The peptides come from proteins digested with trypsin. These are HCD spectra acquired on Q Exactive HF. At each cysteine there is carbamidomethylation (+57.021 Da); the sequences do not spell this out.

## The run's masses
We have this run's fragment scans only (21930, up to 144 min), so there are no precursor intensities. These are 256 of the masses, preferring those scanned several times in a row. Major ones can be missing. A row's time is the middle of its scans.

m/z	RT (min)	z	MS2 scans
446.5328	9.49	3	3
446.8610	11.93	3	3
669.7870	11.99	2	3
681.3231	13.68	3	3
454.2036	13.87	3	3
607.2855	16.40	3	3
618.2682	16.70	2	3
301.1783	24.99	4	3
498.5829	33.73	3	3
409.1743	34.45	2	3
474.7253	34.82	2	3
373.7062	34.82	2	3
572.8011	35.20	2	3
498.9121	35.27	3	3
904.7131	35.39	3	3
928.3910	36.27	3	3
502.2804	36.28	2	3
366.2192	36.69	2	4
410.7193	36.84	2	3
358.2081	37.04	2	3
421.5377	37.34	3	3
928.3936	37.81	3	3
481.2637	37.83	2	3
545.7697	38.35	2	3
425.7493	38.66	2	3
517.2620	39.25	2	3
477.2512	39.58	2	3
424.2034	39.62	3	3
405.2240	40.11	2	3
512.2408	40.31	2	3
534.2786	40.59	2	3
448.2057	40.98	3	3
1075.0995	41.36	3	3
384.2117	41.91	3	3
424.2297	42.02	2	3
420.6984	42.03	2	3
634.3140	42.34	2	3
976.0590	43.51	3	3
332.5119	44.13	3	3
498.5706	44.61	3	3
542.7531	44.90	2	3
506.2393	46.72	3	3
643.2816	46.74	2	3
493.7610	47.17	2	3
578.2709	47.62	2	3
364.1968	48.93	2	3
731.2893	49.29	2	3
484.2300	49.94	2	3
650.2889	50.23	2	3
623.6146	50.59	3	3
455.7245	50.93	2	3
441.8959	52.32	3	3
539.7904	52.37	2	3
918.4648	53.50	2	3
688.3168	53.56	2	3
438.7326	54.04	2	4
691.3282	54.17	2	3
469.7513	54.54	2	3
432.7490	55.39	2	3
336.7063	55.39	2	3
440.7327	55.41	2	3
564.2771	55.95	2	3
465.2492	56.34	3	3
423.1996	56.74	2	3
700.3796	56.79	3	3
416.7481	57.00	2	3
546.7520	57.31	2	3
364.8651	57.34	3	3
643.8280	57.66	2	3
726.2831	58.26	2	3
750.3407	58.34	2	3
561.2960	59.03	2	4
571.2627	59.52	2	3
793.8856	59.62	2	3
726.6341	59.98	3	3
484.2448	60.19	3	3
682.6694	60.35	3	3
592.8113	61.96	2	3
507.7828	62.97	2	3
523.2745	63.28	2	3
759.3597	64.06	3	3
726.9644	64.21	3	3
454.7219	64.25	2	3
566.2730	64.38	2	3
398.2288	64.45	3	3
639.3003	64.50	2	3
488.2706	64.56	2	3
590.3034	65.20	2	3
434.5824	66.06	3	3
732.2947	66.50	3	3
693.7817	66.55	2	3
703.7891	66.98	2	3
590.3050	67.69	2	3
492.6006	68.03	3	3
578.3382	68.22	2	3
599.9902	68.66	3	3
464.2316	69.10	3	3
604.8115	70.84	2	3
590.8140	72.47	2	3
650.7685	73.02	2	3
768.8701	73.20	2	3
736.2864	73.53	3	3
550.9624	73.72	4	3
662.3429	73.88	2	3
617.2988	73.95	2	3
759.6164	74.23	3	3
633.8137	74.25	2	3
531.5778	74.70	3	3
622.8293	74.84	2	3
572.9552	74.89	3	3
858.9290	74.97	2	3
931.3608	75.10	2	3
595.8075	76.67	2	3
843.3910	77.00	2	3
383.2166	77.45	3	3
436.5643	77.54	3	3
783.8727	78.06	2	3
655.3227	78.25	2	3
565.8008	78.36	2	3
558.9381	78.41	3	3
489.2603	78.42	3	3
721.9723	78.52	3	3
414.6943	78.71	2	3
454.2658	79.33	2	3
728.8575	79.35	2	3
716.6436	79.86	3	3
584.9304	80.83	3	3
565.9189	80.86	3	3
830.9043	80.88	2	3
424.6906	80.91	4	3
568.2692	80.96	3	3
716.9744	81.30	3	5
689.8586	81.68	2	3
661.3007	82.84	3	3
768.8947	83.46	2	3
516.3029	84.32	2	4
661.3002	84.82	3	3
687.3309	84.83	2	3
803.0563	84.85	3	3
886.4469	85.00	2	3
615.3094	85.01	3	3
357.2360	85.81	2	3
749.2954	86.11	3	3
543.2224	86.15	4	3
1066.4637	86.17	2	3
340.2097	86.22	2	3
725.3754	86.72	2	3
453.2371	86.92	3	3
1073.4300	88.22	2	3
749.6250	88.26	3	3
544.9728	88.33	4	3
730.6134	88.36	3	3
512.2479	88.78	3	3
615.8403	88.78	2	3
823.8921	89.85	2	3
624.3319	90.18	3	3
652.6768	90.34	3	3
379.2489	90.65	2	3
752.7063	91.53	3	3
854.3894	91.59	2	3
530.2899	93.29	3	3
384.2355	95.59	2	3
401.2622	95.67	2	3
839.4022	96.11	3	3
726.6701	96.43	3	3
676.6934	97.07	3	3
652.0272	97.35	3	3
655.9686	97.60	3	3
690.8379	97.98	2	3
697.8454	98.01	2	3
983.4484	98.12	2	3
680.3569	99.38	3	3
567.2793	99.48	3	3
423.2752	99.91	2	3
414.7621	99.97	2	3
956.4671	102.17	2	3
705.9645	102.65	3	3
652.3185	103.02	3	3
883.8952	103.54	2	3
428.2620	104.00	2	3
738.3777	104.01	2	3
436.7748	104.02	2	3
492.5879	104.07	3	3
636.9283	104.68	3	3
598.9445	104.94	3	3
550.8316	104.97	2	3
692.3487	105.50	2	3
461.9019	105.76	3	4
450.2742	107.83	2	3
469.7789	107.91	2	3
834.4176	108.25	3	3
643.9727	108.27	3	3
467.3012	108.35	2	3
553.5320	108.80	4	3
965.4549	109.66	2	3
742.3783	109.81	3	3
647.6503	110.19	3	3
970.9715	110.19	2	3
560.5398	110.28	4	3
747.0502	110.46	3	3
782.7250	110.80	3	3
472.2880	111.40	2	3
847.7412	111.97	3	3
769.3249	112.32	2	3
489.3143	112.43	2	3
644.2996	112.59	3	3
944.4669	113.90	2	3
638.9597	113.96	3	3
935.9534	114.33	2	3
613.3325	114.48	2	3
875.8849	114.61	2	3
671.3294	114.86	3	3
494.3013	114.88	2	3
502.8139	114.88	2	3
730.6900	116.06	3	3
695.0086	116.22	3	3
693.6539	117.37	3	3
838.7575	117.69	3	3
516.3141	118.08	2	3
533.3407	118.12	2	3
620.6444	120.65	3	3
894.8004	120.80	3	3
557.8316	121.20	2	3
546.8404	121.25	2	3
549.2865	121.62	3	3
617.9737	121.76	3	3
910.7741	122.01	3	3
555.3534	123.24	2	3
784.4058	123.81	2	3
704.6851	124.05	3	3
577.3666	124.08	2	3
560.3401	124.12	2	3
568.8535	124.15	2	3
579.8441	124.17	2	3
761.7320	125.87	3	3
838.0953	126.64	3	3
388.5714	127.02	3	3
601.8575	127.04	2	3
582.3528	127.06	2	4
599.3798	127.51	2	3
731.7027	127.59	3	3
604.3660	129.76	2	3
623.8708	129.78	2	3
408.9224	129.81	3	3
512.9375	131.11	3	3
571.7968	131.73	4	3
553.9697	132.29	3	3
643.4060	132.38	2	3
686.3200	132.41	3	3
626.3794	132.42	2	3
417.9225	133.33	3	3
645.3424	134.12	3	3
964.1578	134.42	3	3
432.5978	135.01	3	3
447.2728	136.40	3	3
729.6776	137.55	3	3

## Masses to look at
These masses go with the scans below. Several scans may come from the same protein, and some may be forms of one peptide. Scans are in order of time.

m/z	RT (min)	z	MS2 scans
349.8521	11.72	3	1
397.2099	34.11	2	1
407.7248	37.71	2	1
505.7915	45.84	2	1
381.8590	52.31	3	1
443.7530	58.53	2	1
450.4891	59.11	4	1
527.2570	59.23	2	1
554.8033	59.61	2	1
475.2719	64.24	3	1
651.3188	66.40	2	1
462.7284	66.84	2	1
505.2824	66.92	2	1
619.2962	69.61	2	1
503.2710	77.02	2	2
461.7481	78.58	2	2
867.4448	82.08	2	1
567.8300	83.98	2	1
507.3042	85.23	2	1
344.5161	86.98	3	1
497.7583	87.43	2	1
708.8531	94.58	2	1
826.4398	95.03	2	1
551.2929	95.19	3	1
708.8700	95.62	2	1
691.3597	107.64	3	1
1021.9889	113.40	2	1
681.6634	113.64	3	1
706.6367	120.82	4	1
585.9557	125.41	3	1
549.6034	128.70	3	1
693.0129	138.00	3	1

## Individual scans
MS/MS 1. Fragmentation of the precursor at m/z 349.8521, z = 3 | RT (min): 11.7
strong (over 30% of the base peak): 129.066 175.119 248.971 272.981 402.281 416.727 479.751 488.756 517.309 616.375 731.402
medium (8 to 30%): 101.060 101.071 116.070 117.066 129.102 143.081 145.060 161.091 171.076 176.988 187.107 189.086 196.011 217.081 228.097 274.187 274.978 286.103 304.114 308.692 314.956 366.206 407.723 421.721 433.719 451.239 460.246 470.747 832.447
Likeliest peptide: AGSTDVDKVR
ID confidence: 99%
Other possibilities: none
Peaks accounted for: y4 = 517.309 | y6 = 731.402 | y5 = 616.375 | y3 = 402.281 | y7++ = 416.727 | y1 = 175.119 | y9++ = 488.756 | y9-H2O++ = 479.751 | b2 = 129.066 | y7-H2O++ = 407.723 | y8++ = 460.246 | a2 = 101.071 | y6++ = 366.206 | internal-ST = 189.086 | y7 = 832.447 | internal-ST-H2O = 171.076 | internal-GS = 145.060 | y5++ = 308.692 | y2 = 274.187 | internal-TD = 217.081 | y8-H2O++ = 451.239 | internal-ST-CO = 161.091 | internal-GS-CO = 117.066 | internal-STD = 304.114 | internal-STD-H2O = 286.103

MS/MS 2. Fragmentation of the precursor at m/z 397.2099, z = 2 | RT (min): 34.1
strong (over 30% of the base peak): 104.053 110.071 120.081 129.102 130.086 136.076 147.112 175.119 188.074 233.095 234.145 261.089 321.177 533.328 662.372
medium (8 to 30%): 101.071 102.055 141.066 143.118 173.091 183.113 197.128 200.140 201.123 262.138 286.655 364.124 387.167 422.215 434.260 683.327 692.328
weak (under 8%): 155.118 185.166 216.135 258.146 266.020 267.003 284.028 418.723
Likeliest peptide: MEVLSSK
ID confidence: 99%
Other possibilities: none
Peaks accounted for: y1-H2O = 129.102 | imm. M = 104.053 | y5 = 533.328 | y1 = 147.112 | a2 = 233.095 | y3 = 321.177 | y1-NH3 = 130.086 | b2 = 261.089 | y6 = 662.372 | y2 = 234.145 | y4 = 434.260 | imm. E = 102.055 | internal-LS = 201.123 | internal-LS-H2O = 183.113 | y2-H2O = 216.135

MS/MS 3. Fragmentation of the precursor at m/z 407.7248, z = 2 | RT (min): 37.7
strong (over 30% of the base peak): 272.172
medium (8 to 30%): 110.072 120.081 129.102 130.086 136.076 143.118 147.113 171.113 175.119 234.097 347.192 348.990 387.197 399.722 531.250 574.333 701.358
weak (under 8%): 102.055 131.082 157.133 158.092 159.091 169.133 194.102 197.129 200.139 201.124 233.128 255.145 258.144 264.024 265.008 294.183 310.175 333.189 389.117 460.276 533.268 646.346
Likeliest peptide: LGIGSDPR
ID confidence: 99%
Other possibilities: none
Peaks accounted for: y2 = 272.172 | y1 = 175.119 | y5 = 531.250 | a2 = 143.118 | y7 = 701.358 | y3 = 387.197 | b2 = 171.113 | internal-IGS = 258.144 | y2-NH3 = 255.145 | y1-NH3 = 158.092

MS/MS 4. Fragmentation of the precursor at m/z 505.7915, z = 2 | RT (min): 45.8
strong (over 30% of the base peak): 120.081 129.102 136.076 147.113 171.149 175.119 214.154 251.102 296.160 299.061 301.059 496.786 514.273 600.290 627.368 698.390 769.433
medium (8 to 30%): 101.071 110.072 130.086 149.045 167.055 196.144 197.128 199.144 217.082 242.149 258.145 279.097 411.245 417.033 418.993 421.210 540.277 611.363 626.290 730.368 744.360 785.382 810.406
Likeliest peptide: QLAALGGQPR
ID confidence: 99%
Other possibilities: none
Peaks accounted for: y8 = 769.433 | y5 = 514.273 | y1 = 175.119 | a2 = 214.154 | prec-H2O++ = 496.786 | y7 = 698.390 | b3-NH3 = 296.160 | b2 = 242.149 | a1 = 101.071

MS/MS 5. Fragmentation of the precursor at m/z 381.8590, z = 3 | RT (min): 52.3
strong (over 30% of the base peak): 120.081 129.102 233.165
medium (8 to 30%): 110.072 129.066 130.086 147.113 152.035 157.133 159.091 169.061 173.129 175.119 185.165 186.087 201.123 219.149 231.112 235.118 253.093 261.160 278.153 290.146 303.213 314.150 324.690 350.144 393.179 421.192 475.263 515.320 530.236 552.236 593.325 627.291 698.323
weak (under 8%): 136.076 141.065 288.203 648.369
Likeliest peptide: GQFLAPHDMK
ID confidence: 99%
Other possibilities: none
Peaks accounted for: imm. F = 120.081 | internal-FL-CO = 233.165 | y1-H2O = 129.102 | y1 = 147.113 | y5 = 627.291 | b2 = 186.087 | imm. H = 110.072 | y2 = 278.153 | b2-NH3 = 169.061 | internal-FL = 261.160 | internal-PHD = 350.144 | y6 = 698.323 | y1-NH3 = 130.086 | internal-PH = 235.118 | y4 = 530.236 | internal-HD = 253.093 | y5++ = 314.150 | y3 = 393.179

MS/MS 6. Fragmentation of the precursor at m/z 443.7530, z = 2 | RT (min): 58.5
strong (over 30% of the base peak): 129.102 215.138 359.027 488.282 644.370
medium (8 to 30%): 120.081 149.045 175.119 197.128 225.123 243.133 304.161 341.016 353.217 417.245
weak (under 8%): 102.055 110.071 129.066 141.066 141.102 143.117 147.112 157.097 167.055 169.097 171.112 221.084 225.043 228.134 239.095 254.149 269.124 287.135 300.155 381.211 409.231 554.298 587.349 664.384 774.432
Likeliest peptide: ELGVAIER
ID confidence: 99%
Other possibilities: none
Peaks accounted for: y4 = 488.282 | y6 = 644.370 | a2 = 215.138 | internal-GV-CO = 129.102 | y1 = 175.119 | y3 = 417.245 | b2-H2O = 225.123 | y2 = 304.161 | b2 = 243.133 | b4-H2O = 381.211 | y5 = 587.349 | internal-GV = 157.097 | a1 = 102.055 | y2-NH3 = 287.135 | internal-GVA = 228.134 | internal-LG-CO = 143.117 | b3 = 300.155 | internal-LG = 171.112

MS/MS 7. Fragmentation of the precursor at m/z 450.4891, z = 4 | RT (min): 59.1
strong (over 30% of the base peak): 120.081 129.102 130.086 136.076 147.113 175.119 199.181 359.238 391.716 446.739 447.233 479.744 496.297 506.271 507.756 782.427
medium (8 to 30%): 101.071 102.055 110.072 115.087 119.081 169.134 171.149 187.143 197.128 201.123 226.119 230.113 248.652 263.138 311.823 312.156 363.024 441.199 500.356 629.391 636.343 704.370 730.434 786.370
Likeliest peptide: LVKDTEVPQTHADFAK
ID confidence: 60%
Other possibilities: none
Peaks accounted for: y1-H2O = 129.102 | y9++ = 507.756 | imm. F = 120.081 | y1 = 147.113 | y1-NH3 = 130.086 | imm. Q = 101.071 | imm. H = 110.072 | imm. E = 102.055 | y2-NH3 = 201.123

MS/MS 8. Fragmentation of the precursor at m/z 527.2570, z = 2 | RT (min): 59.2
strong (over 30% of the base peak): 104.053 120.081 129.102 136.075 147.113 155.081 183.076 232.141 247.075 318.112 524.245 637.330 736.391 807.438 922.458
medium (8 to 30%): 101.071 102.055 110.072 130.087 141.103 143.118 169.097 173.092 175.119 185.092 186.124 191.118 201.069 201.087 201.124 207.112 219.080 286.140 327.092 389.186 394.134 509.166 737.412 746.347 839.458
Likeliest peptide: MDAVLYEGR
ID confidence: 99%
Other possibilities: none
Peaks accounted for: y5 = 637.330 | b2 = 247.075 | b3 = 318.112 | y7 = 807.438 | imm. Y = 136.075 | y4 = 524.245 | imm. M = 104.053 | y6 = 736.391 | y8 = 922.458 | y2 = 232.141 | y1 = 175.119 | a2 = 219.080 | internal-DAV = 286.140 | imm. E = 102.055

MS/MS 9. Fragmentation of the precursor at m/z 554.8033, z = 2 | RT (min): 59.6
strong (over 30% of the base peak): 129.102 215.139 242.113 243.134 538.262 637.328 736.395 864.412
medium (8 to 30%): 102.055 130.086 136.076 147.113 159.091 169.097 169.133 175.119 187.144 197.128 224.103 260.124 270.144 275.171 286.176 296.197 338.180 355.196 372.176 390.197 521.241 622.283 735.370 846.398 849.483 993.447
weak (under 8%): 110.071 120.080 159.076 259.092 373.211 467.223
Likeliest peptide: ASTIVVAEYR
ID confidence: 99%
Other possibilities: none
Peaks accounted for: y6 = 736.395 | internal-TI = 215.139 | y5 = 637.328 | b3-H2O = 242.113 | y4 = 538.262 | internal-TI-H2O = 197.128 | y2 = 338.180 | internal-TI-CO = 187.144 | y7 = 849.483 | imm. E = 102.055 | y1 = 175.119 | b4-H2O = 355.196 | imm. Y = 136.076 | b3 = 260.124 | y3 = 467.223 | b2 = 159.076 | b4 = 373.211
Likely also present: LEELTMDGAK [z=2] - y1 = 147.113 | b2 = 243.134 | y3 = 275.171 | b3 = 372.176 | y4 = 390.197 | y5 = 521.241 | y6 = 622.283 | y7 = 735.370 | y8 = 864.412 | y9 = 993.447

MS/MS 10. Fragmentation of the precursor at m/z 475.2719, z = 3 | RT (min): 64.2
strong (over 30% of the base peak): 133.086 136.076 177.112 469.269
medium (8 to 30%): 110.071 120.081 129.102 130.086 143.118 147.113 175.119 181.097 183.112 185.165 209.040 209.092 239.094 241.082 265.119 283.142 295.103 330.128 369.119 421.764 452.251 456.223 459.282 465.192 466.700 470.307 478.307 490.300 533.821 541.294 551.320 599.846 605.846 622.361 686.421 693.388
Likeliest peptide: QPDQLRPVTLTR
ID confidence: 99%
Other possibilities: none
Peaks accounted for: prec-H2O+++ = 469.269 | y7++ = 421.764 | y1 = 175.119 | y10++ = 599.846 | y8++ = 478.307 | b2-NH3 = 209.092 | y6 = 686.421 | y4 = 490.300 | y9-NH3++ = 533.821

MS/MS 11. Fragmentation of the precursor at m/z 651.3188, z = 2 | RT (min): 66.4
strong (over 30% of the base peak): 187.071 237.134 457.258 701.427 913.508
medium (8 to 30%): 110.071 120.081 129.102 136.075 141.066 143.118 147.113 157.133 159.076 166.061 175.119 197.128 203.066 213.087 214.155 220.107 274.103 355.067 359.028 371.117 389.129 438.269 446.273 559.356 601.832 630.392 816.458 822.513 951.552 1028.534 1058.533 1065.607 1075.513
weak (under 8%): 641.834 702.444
Likeliest peptide: ADSDPDAAISGLR(+14.02)
ID confidence: 30%
Other possibilities: none
Peaks accounted for: y9 = 913.508 | b2 = 187.071 | y9++ = 457.258 | y7 = 701.427 | y4 = 446.273 | y5 = 559.356 | y8 = 816.458 | a2 = 159.076 | internal-DP = 213.087 | y6 = 630.392 | b4 = 389.129 | y10 = 1028.534 | b4-H2O = 371.117 | internal-DS = 203.066 | b3 = 274.103

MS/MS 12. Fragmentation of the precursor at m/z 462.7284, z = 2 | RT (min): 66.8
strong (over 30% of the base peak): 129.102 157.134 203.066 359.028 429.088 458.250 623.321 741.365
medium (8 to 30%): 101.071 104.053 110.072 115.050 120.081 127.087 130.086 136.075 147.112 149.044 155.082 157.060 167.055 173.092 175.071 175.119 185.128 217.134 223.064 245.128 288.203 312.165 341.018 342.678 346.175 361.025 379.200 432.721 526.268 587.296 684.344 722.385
Likeliest peptide: SDVPFTMK
ID confidence: 99%
Other possibilities: none
Peaks accounted for: y5 = 623.321 | b2 = 203.066 | y1-H2O = 129.102 | y1 = 147.112 | internal-PFT = 346.175 | a2 = 175.071 | y3 = 379.200 | imm. F = 120.081 | y1-NH3 = 130.086 | y6 = 722.385 | y5++ = 312.165 | y4 = 526.268 | imm. M = 104.053

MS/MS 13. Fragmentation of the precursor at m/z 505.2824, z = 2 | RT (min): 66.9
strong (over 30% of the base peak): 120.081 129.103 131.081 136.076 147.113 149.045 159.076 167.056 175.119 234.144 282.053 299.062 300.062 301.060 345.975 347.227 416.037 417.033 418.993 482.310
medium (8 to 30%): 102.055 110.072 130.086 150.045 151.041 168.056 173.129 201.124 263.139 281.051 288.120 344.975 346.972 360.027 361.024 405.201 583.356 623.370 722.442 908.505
Likeliest peptide: TGEVYILSK
ID confidence: 99%
Other possibilities: none
Peaks accounted for: y1-H2O = 129.103 | b2 = 159.076 | imm. Y = 136.076 | y1 = 147.113 | y2 = 234.144 | a2 = 131.081 | y3 = 347.227 | b3 = 288.120 | y5 = 623.370 | imm. E = 102.055 | y6 = 722.442 | y8 = 908.505 | y1-NH3 = 130.086

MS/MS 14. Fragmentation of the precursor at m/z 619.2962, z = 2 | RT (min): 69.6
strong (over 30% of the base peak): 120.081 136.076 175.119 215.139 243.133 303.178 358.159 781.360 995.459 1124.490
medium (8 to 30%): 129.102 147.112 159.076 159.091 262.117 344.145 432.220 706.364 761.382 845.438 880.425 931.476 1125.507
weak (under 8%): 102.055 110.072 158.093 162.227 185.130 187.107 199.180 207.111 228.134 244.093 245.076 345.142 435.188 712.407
Likeliest peptide: IEDVYWEQR
ID confidence: 99%
Other possibilities: none
Peaks accounted for: y7 = 995.459 | a2 = 215.139 | y5 = 781.360 | imm. Y = 136.076 | b3 = 358.159 | y1 = 175.119 | b2 = 243.133 | y2 = 303.178 | y8 = 1124.490 | y6 = 880.425 | internal-EDV = 344.145 | y3 = 432.220 | imm. W = 159.091 | imm. E = 102.055 | internal-ED = 245.076 | y1-NH3 = 158.093

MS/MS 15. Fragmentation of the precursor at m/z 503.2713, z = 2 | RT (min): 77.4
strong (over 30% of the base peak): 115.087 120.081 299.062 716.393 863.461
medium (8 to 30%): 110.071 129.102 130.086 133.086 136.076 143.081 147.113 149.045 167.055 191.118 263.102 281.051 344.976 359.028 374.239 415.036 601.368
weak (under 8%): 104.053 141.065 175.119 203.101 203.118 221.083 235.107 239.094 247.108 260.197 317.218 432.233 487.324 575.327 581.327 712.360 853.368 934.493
Likeliest peptide: AAFDNIGGLK
ID confidence: 99%
Other possibilities: none
Peaks accounted for: imm. F = 120.081 | a2 = 115.087 | y7 = 716.393 | y8 = 863.461 | y1 = 147.113 | y1-H2O = 129.102 | y6 = 601.368 | b2 = 143.081 | y4 = 374.239 | y1-NH3 = 130.086 | internal-FD = 263.102 | y2 = 260.197 | internal-FD-CO = 235.107 | y5 = 487.324 | y8++ = 432.233 | y3 = 317.218 | y9 = 934.493

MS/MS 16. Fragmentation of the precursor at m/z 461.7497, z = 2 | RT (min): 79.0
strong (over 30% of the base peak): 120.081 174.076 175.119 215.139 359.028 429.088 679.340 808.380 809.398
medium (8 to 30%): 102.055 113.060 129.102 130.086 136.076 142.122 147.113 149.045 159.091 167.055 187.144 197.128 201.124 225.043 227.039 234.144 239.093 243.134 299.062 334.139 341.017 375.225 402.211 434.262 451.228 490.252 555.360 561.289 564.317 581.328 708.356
Likeliest peptide: ITFADIDK
ID confidence: 99%
Other possibilities: none
Peaks accounted for: b2 = 215.139 | imm. F = 120.081 | y7 = 809.398 | a2 = 187.144 | y1-H2O = 129.102 | y1 = 147.113 | y6 = 708.356 | internal-FAD = 334.139 | b2-H2O = 197.128 | y4 = 490.252 | y5 = 561.289 | y3 = 375.225 | y1-NH3 = 130.086

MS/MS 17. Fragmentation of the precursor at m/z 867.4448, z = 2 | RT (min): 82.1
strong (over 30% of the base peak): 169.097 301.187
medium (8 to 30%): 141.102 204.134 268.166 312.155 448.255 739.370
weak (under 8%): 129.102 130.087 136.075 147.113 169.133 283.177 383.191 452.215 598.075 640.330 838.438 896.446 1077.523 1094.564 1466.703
Likeliest peptide: APVDGTVQQVQYFPGK
ID confidence: 99%
Other possibilities: none
Peaks accounted for: y3 = 301.187 | b2 = 169.097 | y4 = 448.255 | a2 = 141.102 | y2 = 204.134 | internal-PVD = 312.155 | y6 = 739.370 | b3 = 268.166 | b4 = 383.191 | y1-H2O = 129.102 | y3-H2O = 283.177 | y9 = 1094.564 | y7 = 838.438 | imm. Y = 136.075 | y1 = 147.113 | b9 = 896.446 | b7 = 640.330 | y1-NH3 = 130.087

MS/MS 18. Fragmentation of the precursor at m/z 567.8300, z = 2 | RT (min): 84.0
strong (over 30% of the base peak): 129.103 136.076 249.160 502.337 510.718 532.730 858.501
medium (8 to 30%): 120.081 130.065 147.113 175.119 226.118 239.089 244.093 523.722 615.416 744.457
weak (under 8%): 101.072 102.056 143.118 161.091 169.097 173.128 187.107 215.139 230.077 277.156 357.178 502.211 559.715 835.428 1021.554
Likeliest peptide: LYNEIIITR
ID confidence: 99%
Other possibilities: none
Peaks accounted for: imm. Y = 136.076 | y7 = 858.501 | a2 = 249.160 | y4 = 502.337 | y5 = 615.416 | y6 = 744.457 | y1 = 175.119 | internal-NE = 244.093 | internal-IT = 215.139 | internal-NEI = 357.178 | y8 = 1021.554 | b2 = 277.156 | imm. E = 102.056

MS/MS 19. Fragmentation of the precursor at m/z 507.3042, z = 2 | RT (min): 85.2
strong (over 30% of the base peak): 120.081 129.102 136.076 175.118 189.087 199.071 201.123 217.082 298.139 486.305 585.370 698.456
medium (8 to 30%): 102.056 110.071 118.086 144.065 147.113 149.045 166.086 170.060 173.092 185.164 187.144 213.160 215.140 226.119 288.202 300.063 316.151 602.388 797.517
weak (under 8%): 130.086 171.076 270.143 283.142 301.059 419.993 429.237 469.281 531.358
Likeliest peptide: DTVIVPTLR
ID confidence: 99%
Other possibilities: none
Peaks accounted for: y6 = 698.456 | y4 = 486.305 | y5 = 585.370 | b3-H2O = 298.139 | y1 = 175.118 | b2-H2O = 199.071 | b2 = 217.082 | internal-TV = 201.123 | a2 = 189.087 | b3 = 316.151 | internal-VI = 213.160 | internal-VI-CO = 185.164 | y7 = 797.517 | internal-TL-CO = 187.144 | y2 = 288.202 | internal-TL = 215.140 | y4-NH3 = 469.281 | b4 = 429.237

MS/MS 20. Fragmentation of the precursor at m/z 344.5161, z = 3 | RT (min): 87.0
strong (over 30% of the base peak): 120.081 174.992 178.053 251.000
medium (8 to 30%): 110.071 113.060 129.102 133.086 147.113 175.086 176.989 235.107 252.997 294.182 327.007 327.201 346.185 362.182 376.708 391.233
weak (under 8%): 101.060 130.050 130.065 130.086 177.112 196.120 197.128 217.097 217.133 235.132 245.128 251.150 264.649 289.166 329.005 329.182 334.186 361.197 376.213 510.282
Likeliest peptide: DFQLHPFK
ID confidence: 98%
Other possibilities: none
Peaks accounted for: imm. F = 120.081 | a2 = 235.107 | imm. H = 110.071 | y3 = 391.233 | y1-H2O = 129.102 | y1 = 147.113 | y6-NH3++ = 376.708 | y2 = 294.182 | y4++ = 264.649 | y1-NH3 = 130.086 | y3++ = 196.120 | y4-H2O = 510.282

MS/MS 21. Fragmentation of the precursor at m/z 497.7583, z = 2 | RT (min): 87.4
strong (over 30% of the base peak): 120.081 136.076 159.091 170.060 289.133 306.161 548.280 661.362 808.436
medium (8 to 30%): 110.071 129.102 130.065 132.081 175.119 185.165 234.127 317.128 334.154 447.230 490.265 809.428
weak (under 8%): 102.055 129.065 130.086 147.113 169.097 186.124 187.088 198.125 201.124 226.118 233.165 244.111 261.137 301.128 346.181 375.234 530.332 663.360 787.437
Likeliest peptide: WFLTTGNR
ID confidence: 99%
Other possibilities: none
Peaks accounted for: y6 = 661.362 | imm. W = 159.091 | b4 = 548.280 | a2 = 306.161 | imm. F = 120.081 | y7 = 808.436 | y1 = 175.119 | y4 = 447.230 | b2 = 334.154 | y3 = 346.181

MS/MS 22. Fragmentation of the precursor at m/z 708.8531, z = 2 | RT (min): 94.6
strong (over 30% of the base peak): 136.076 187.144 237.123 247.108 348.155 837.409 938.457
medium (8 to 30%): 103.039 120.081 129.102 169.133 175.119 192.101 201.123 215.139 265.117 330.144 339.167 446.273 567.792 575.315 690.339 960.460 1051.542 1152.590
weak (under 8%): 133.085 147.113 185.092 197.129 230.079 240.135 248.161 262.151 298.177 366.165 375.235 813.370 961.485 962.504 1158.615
Likeliest peptide: unassigned

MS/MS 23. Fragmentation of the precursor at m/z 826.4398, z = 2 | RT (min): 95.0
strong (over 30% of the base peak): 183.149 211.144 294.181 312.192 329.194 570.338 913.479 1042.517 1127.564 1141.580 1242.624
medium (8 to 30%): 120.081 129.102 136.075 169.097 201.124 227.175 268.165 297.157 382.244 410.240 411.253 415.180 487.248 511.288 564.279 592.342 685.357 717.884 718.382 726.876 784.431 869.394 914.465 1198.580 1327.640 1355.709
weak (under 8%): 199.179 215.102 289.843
Likeliest peptide: AGAPLTVEEVDLQGPR
ID confidence: 99%
Other possibilities: none
Peaks accounted for: y9 = 1042.517 | y11 = 1242.624 | y10 = 1141.580 | internal-PL-CO = 183.149 | internal-PLT-H2O = 294.181 | y8 = 913.479 | internal-PL = 211.144 | y5 = 570.338 | internal-PLT = 312.192 | y3 = 329.194 | y7 = 784.431 | y6 = 685.357 | y13-NH3++ = 718.382 | b4 = 297.157 | b5 = 410.240 | y12 = 1355.709 | y13++ = 726.876 | internal-TV = 201.124 | y13-H2O++ = 717.884 | a5 = 382.244 | b6 = 511.288 | b7-H2O = 592.342 | internal-AP = 169.097 | internal-VD = 215.102

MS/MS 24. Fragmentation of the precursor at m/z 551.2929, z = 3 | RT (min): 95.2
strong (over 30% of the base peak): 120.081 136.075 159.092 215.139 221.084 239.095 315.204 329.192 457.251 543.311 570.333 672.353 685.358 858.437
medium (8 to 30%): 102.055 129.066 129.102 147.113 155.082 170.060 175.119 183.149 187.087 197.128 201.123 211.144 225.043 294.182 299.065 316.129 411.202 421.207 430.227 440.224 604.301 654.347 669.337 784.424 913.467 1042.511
The same neutral mass as scan 23, at another charge and at about the same time. The peaks in common include that scan's y3, y5, y6, y7, y8 and y9.
Likeliest peptide: AGAPLTVEEVDLQGPR
ID confidence: 99%
Other possibilities: none
Peaks accounted for: y6 = 685.358 | y3 = 329.192 | y4 = 457.251 | y5 = 570.333 | imm. E = 102.055 | y1 = 175.119 | y7 = 784.424 | b2 = 129.066 | y8 = 913.467 | y9 = 1042.511 | y4-NH3 = 440.224
Likely also present: ELWEIDPAK [z=2] - y1 = 147.113 | y3 = 315.204 | y4 = 430.227 | y5 = 543.311 | y6 = 672.353 | y7 = 858.437

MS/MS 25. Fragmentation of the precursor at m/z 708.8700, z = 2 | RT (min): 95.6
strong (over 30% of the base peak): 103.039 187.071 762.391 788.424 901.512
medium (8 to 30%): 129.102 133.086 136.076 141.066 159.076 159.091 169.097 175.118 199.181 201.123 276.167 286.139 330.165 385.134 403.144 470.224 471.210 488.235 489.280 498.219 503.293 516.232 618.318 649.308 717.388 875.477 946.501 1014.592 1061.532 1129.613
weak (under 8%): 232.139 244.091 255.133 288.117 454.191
Likeliest peptide: GETDIIAVDNLTR
ID confidence: 99%
Other possibilities: none
Peaks accounted for: y7 = 788.424 | y8 = 901.512 | b2 = 187.071 | y6 = 717.388 | b4 = 403.144 | b5 = 516.232 | y1 = 175.118 | y5 = 618.318 | y4 = 503.293 | a2 = 159.076 | internal-AVD = 286.139 | b5-H2O = 498.219 | b4-H2O = 385.134 | a5 = 488.235 | y9 = 1014.592 | internal-TDI = 330.165 | y10 = 1129.613 | y2 = 276.167 | b3 = 288.117

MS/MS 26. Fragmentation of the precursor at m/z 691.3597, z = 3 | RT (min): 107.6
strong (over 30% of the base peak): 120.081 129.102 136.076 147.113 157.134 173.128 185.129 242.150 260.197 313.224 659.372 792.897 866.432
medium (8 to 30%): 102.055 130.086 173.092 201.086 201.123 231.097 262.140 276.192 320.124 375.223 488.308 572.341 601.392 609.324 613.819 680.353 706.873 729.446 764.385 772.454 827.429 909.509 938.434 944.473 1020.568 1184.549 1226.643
Likeliest peptide: ALGVFGDSVTTDHISPAGSIK
ID confidence: 99%
Other possibilities: none
Peaks accounted for: a2 = 157.134 | b3 = 242.150 | y17++ = 866.432 | y1-H2O = 129.102 | imm. F = 120.081 | b2 = 185.129 | internal-VT-CO = 173.128 | y16++ = 792.897 | y1 = 147.113 | y7 = 659.372 | y2 = 260.197 | y6 = 572.341 | y12 = 1226.643 | y1-NH3 = 130.086 | y19++ = 944.473 | internal-VT = 201.123 | y8 = 772.454 | y12++ = 613.819 | internal-FGD = 320.124 | y14++ = 706.873 | y15++ = 764.385 | y9 = 909.509

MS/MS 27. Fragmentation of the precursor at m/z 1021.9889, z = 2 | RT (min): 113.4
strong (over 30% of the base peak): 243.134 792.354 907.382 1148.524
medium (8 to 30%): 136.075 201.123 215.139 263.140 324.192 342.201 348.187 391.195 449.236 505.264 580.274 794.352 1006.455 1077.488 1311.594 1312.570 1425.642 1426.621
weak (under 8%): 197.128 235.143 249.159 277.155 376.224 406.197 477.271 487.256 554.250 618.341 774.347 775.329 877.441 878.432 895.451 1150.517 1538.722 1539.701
Likeliest peptide: no confident match

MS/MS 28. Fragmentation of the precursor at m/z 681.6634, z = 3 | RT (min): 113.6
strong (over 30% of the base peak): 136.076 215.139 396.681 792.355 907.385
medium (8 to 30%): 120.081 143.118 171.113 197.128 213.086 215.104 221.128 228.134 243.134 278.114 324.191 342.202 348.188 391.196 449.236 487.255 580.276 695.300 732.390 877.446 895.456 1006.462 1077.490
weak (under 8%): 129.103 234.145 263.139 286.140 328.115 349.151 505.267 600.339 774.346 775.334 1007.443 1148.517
Likeliest peptide: no reliable match

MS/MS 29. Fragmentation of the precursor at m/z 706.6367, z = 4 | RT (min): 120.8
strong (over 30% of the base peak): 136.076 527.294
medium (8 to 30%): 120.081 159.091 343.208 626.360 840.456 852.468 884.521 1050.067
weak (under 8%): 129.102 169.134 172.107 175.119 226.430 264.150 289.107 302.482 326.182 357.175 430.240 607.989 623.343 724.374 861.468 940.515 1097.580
Likeliest peptide: unassigned

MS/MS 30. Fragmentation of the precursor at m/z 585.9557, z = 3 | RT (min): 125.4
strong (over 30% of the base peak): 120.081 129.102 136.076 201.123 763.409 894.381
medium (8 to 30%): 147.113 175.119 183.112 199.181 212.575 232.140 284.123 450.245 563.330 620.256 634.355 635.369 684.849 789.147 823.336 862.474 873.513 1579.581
Likeliest peptide: PGEPPTEDAVEALFQR
ID confidence: 99%
Other possibilities: none
Peaks accounted for: y6 = 763.409 | imm. F = 120.081 | b9 = 894.381 | y3 = 450.245 | y1 = 175.119 | y4 = 563.330 | y7 = 862.474 | b8 = 823.336 | y5 = 634.355 | b3 = 284.123

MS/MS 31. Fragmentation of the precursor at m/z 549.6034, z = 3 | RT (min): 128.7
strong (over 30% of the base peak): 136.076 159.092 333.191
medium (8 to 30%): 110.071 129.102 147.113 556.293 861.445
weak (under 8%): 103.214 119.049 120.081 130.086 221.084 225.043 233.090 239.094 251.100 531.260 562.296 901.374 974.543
Likeliest peptide: YDWAHLDIAGTAWK
ID confidence: 99%
Other possibilities: none
Peaks accounted for: imm. Y = 136.076 | imm. W = 159.092 | y2 = 333.191 | y1 = 147.113 | y1-H2O = 129.102 | y10++ = 556.293 | imm. H = 110.071 | y8 = 861.445 | y1-NH3 = 130.086 | b7 = 901.374 | a2 = 251.100 | y5 = 562.296

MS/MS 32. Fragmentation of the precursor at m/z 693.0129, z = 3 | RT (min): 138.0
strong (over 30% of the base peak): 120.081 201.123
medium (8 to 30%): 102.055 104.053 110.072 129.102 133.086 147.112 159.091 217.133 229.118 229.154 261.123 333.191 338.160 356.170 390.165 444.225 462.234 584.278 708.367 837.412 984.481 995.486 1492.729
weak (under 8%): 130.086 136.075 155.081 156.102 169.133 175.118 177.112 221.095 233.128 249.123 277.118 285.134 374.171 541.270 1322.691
Likeliest peptide: DIAFHPVGTGPFEFVEWK selected as M+1
ID confidence: 99%
Other possibilities: none
Peaks accounted for: a2 = 201.123 | imm. F = 120.081 | y2 = 333.191 | imm. H = 110.072 | internal-AFH = 356.170 | b2 = 229.118 | imm. W = 159.091 | y1 = 147.112 | y5 = 708.367 | b5 = 584.278 | y1-H2O = 129.102 | y3-H2O = 444.225 | y7 = 984.481 | b10 = 995.486 | y3 = 462.234 | imm. E = 102.055 | y13 = 1492.729 | y1-NH3 = 130.086 | internal-GP = 155.081 | internal-FH = 285.134 | y8++ = 541.270 | internal-FE = 277.118 | internal-FE-CO = 249.123 | internal-PFE = 374.171

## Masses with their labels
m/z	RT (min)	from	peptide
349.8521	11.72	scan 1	AGSTDVDKVR
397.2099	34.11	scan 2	MEVLSSK
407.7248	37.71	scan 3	LGIGSDPR
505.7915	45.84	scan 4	QLAALGGQPR
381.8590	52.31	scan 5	GQFLAPHDMK
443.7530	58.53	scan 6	ELGVAIER
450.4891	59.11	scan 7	LVKDTEVPQTHADFAK (uncertain)
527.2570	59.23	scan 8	MDAVLYEGR
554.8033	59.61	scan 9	ASTIVVAEYR
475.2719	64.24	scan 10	QPDQLRPVTLTR
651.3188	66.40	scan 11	ADSDPDAAISGLR(+14.02) (only a guess)
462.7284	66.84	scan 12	SDVPFTMK
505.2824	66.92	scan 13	TGEVYILSK
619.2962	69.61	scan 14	IEDVYWEQR
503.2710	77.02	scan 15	AAFDNIGGLK
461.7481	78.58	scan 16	ITFADIDK
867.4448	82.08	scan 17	APVDGTVQQVQYFPGK
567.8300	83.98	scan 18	LYNEIIITR
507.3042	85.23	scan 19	DTVIVPTLR
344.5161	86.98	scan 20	DFQLHPFK
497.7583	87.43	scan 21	WFLTTGNR
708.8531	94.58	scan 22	unassigned
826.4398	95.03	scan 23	AGAPLTVEEVDLQGPR
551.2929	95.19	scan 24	AGAPLTVEEVDLQGPR
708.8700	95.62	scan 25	GETDIIAVDNLTR
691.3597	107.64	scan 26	ALGVFGDSVTTDHISPAGSIK
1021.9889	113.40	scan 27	unassigned
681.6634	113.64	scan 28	unassigned
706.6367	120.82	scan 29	unassigned
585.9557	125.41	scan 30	PGEPPTEDAVEALFQR
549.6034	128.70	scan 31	YDWAHLDIAGTAWK
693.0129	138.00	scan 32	DIAFHPVGTGPFEFVEWK selected as M+1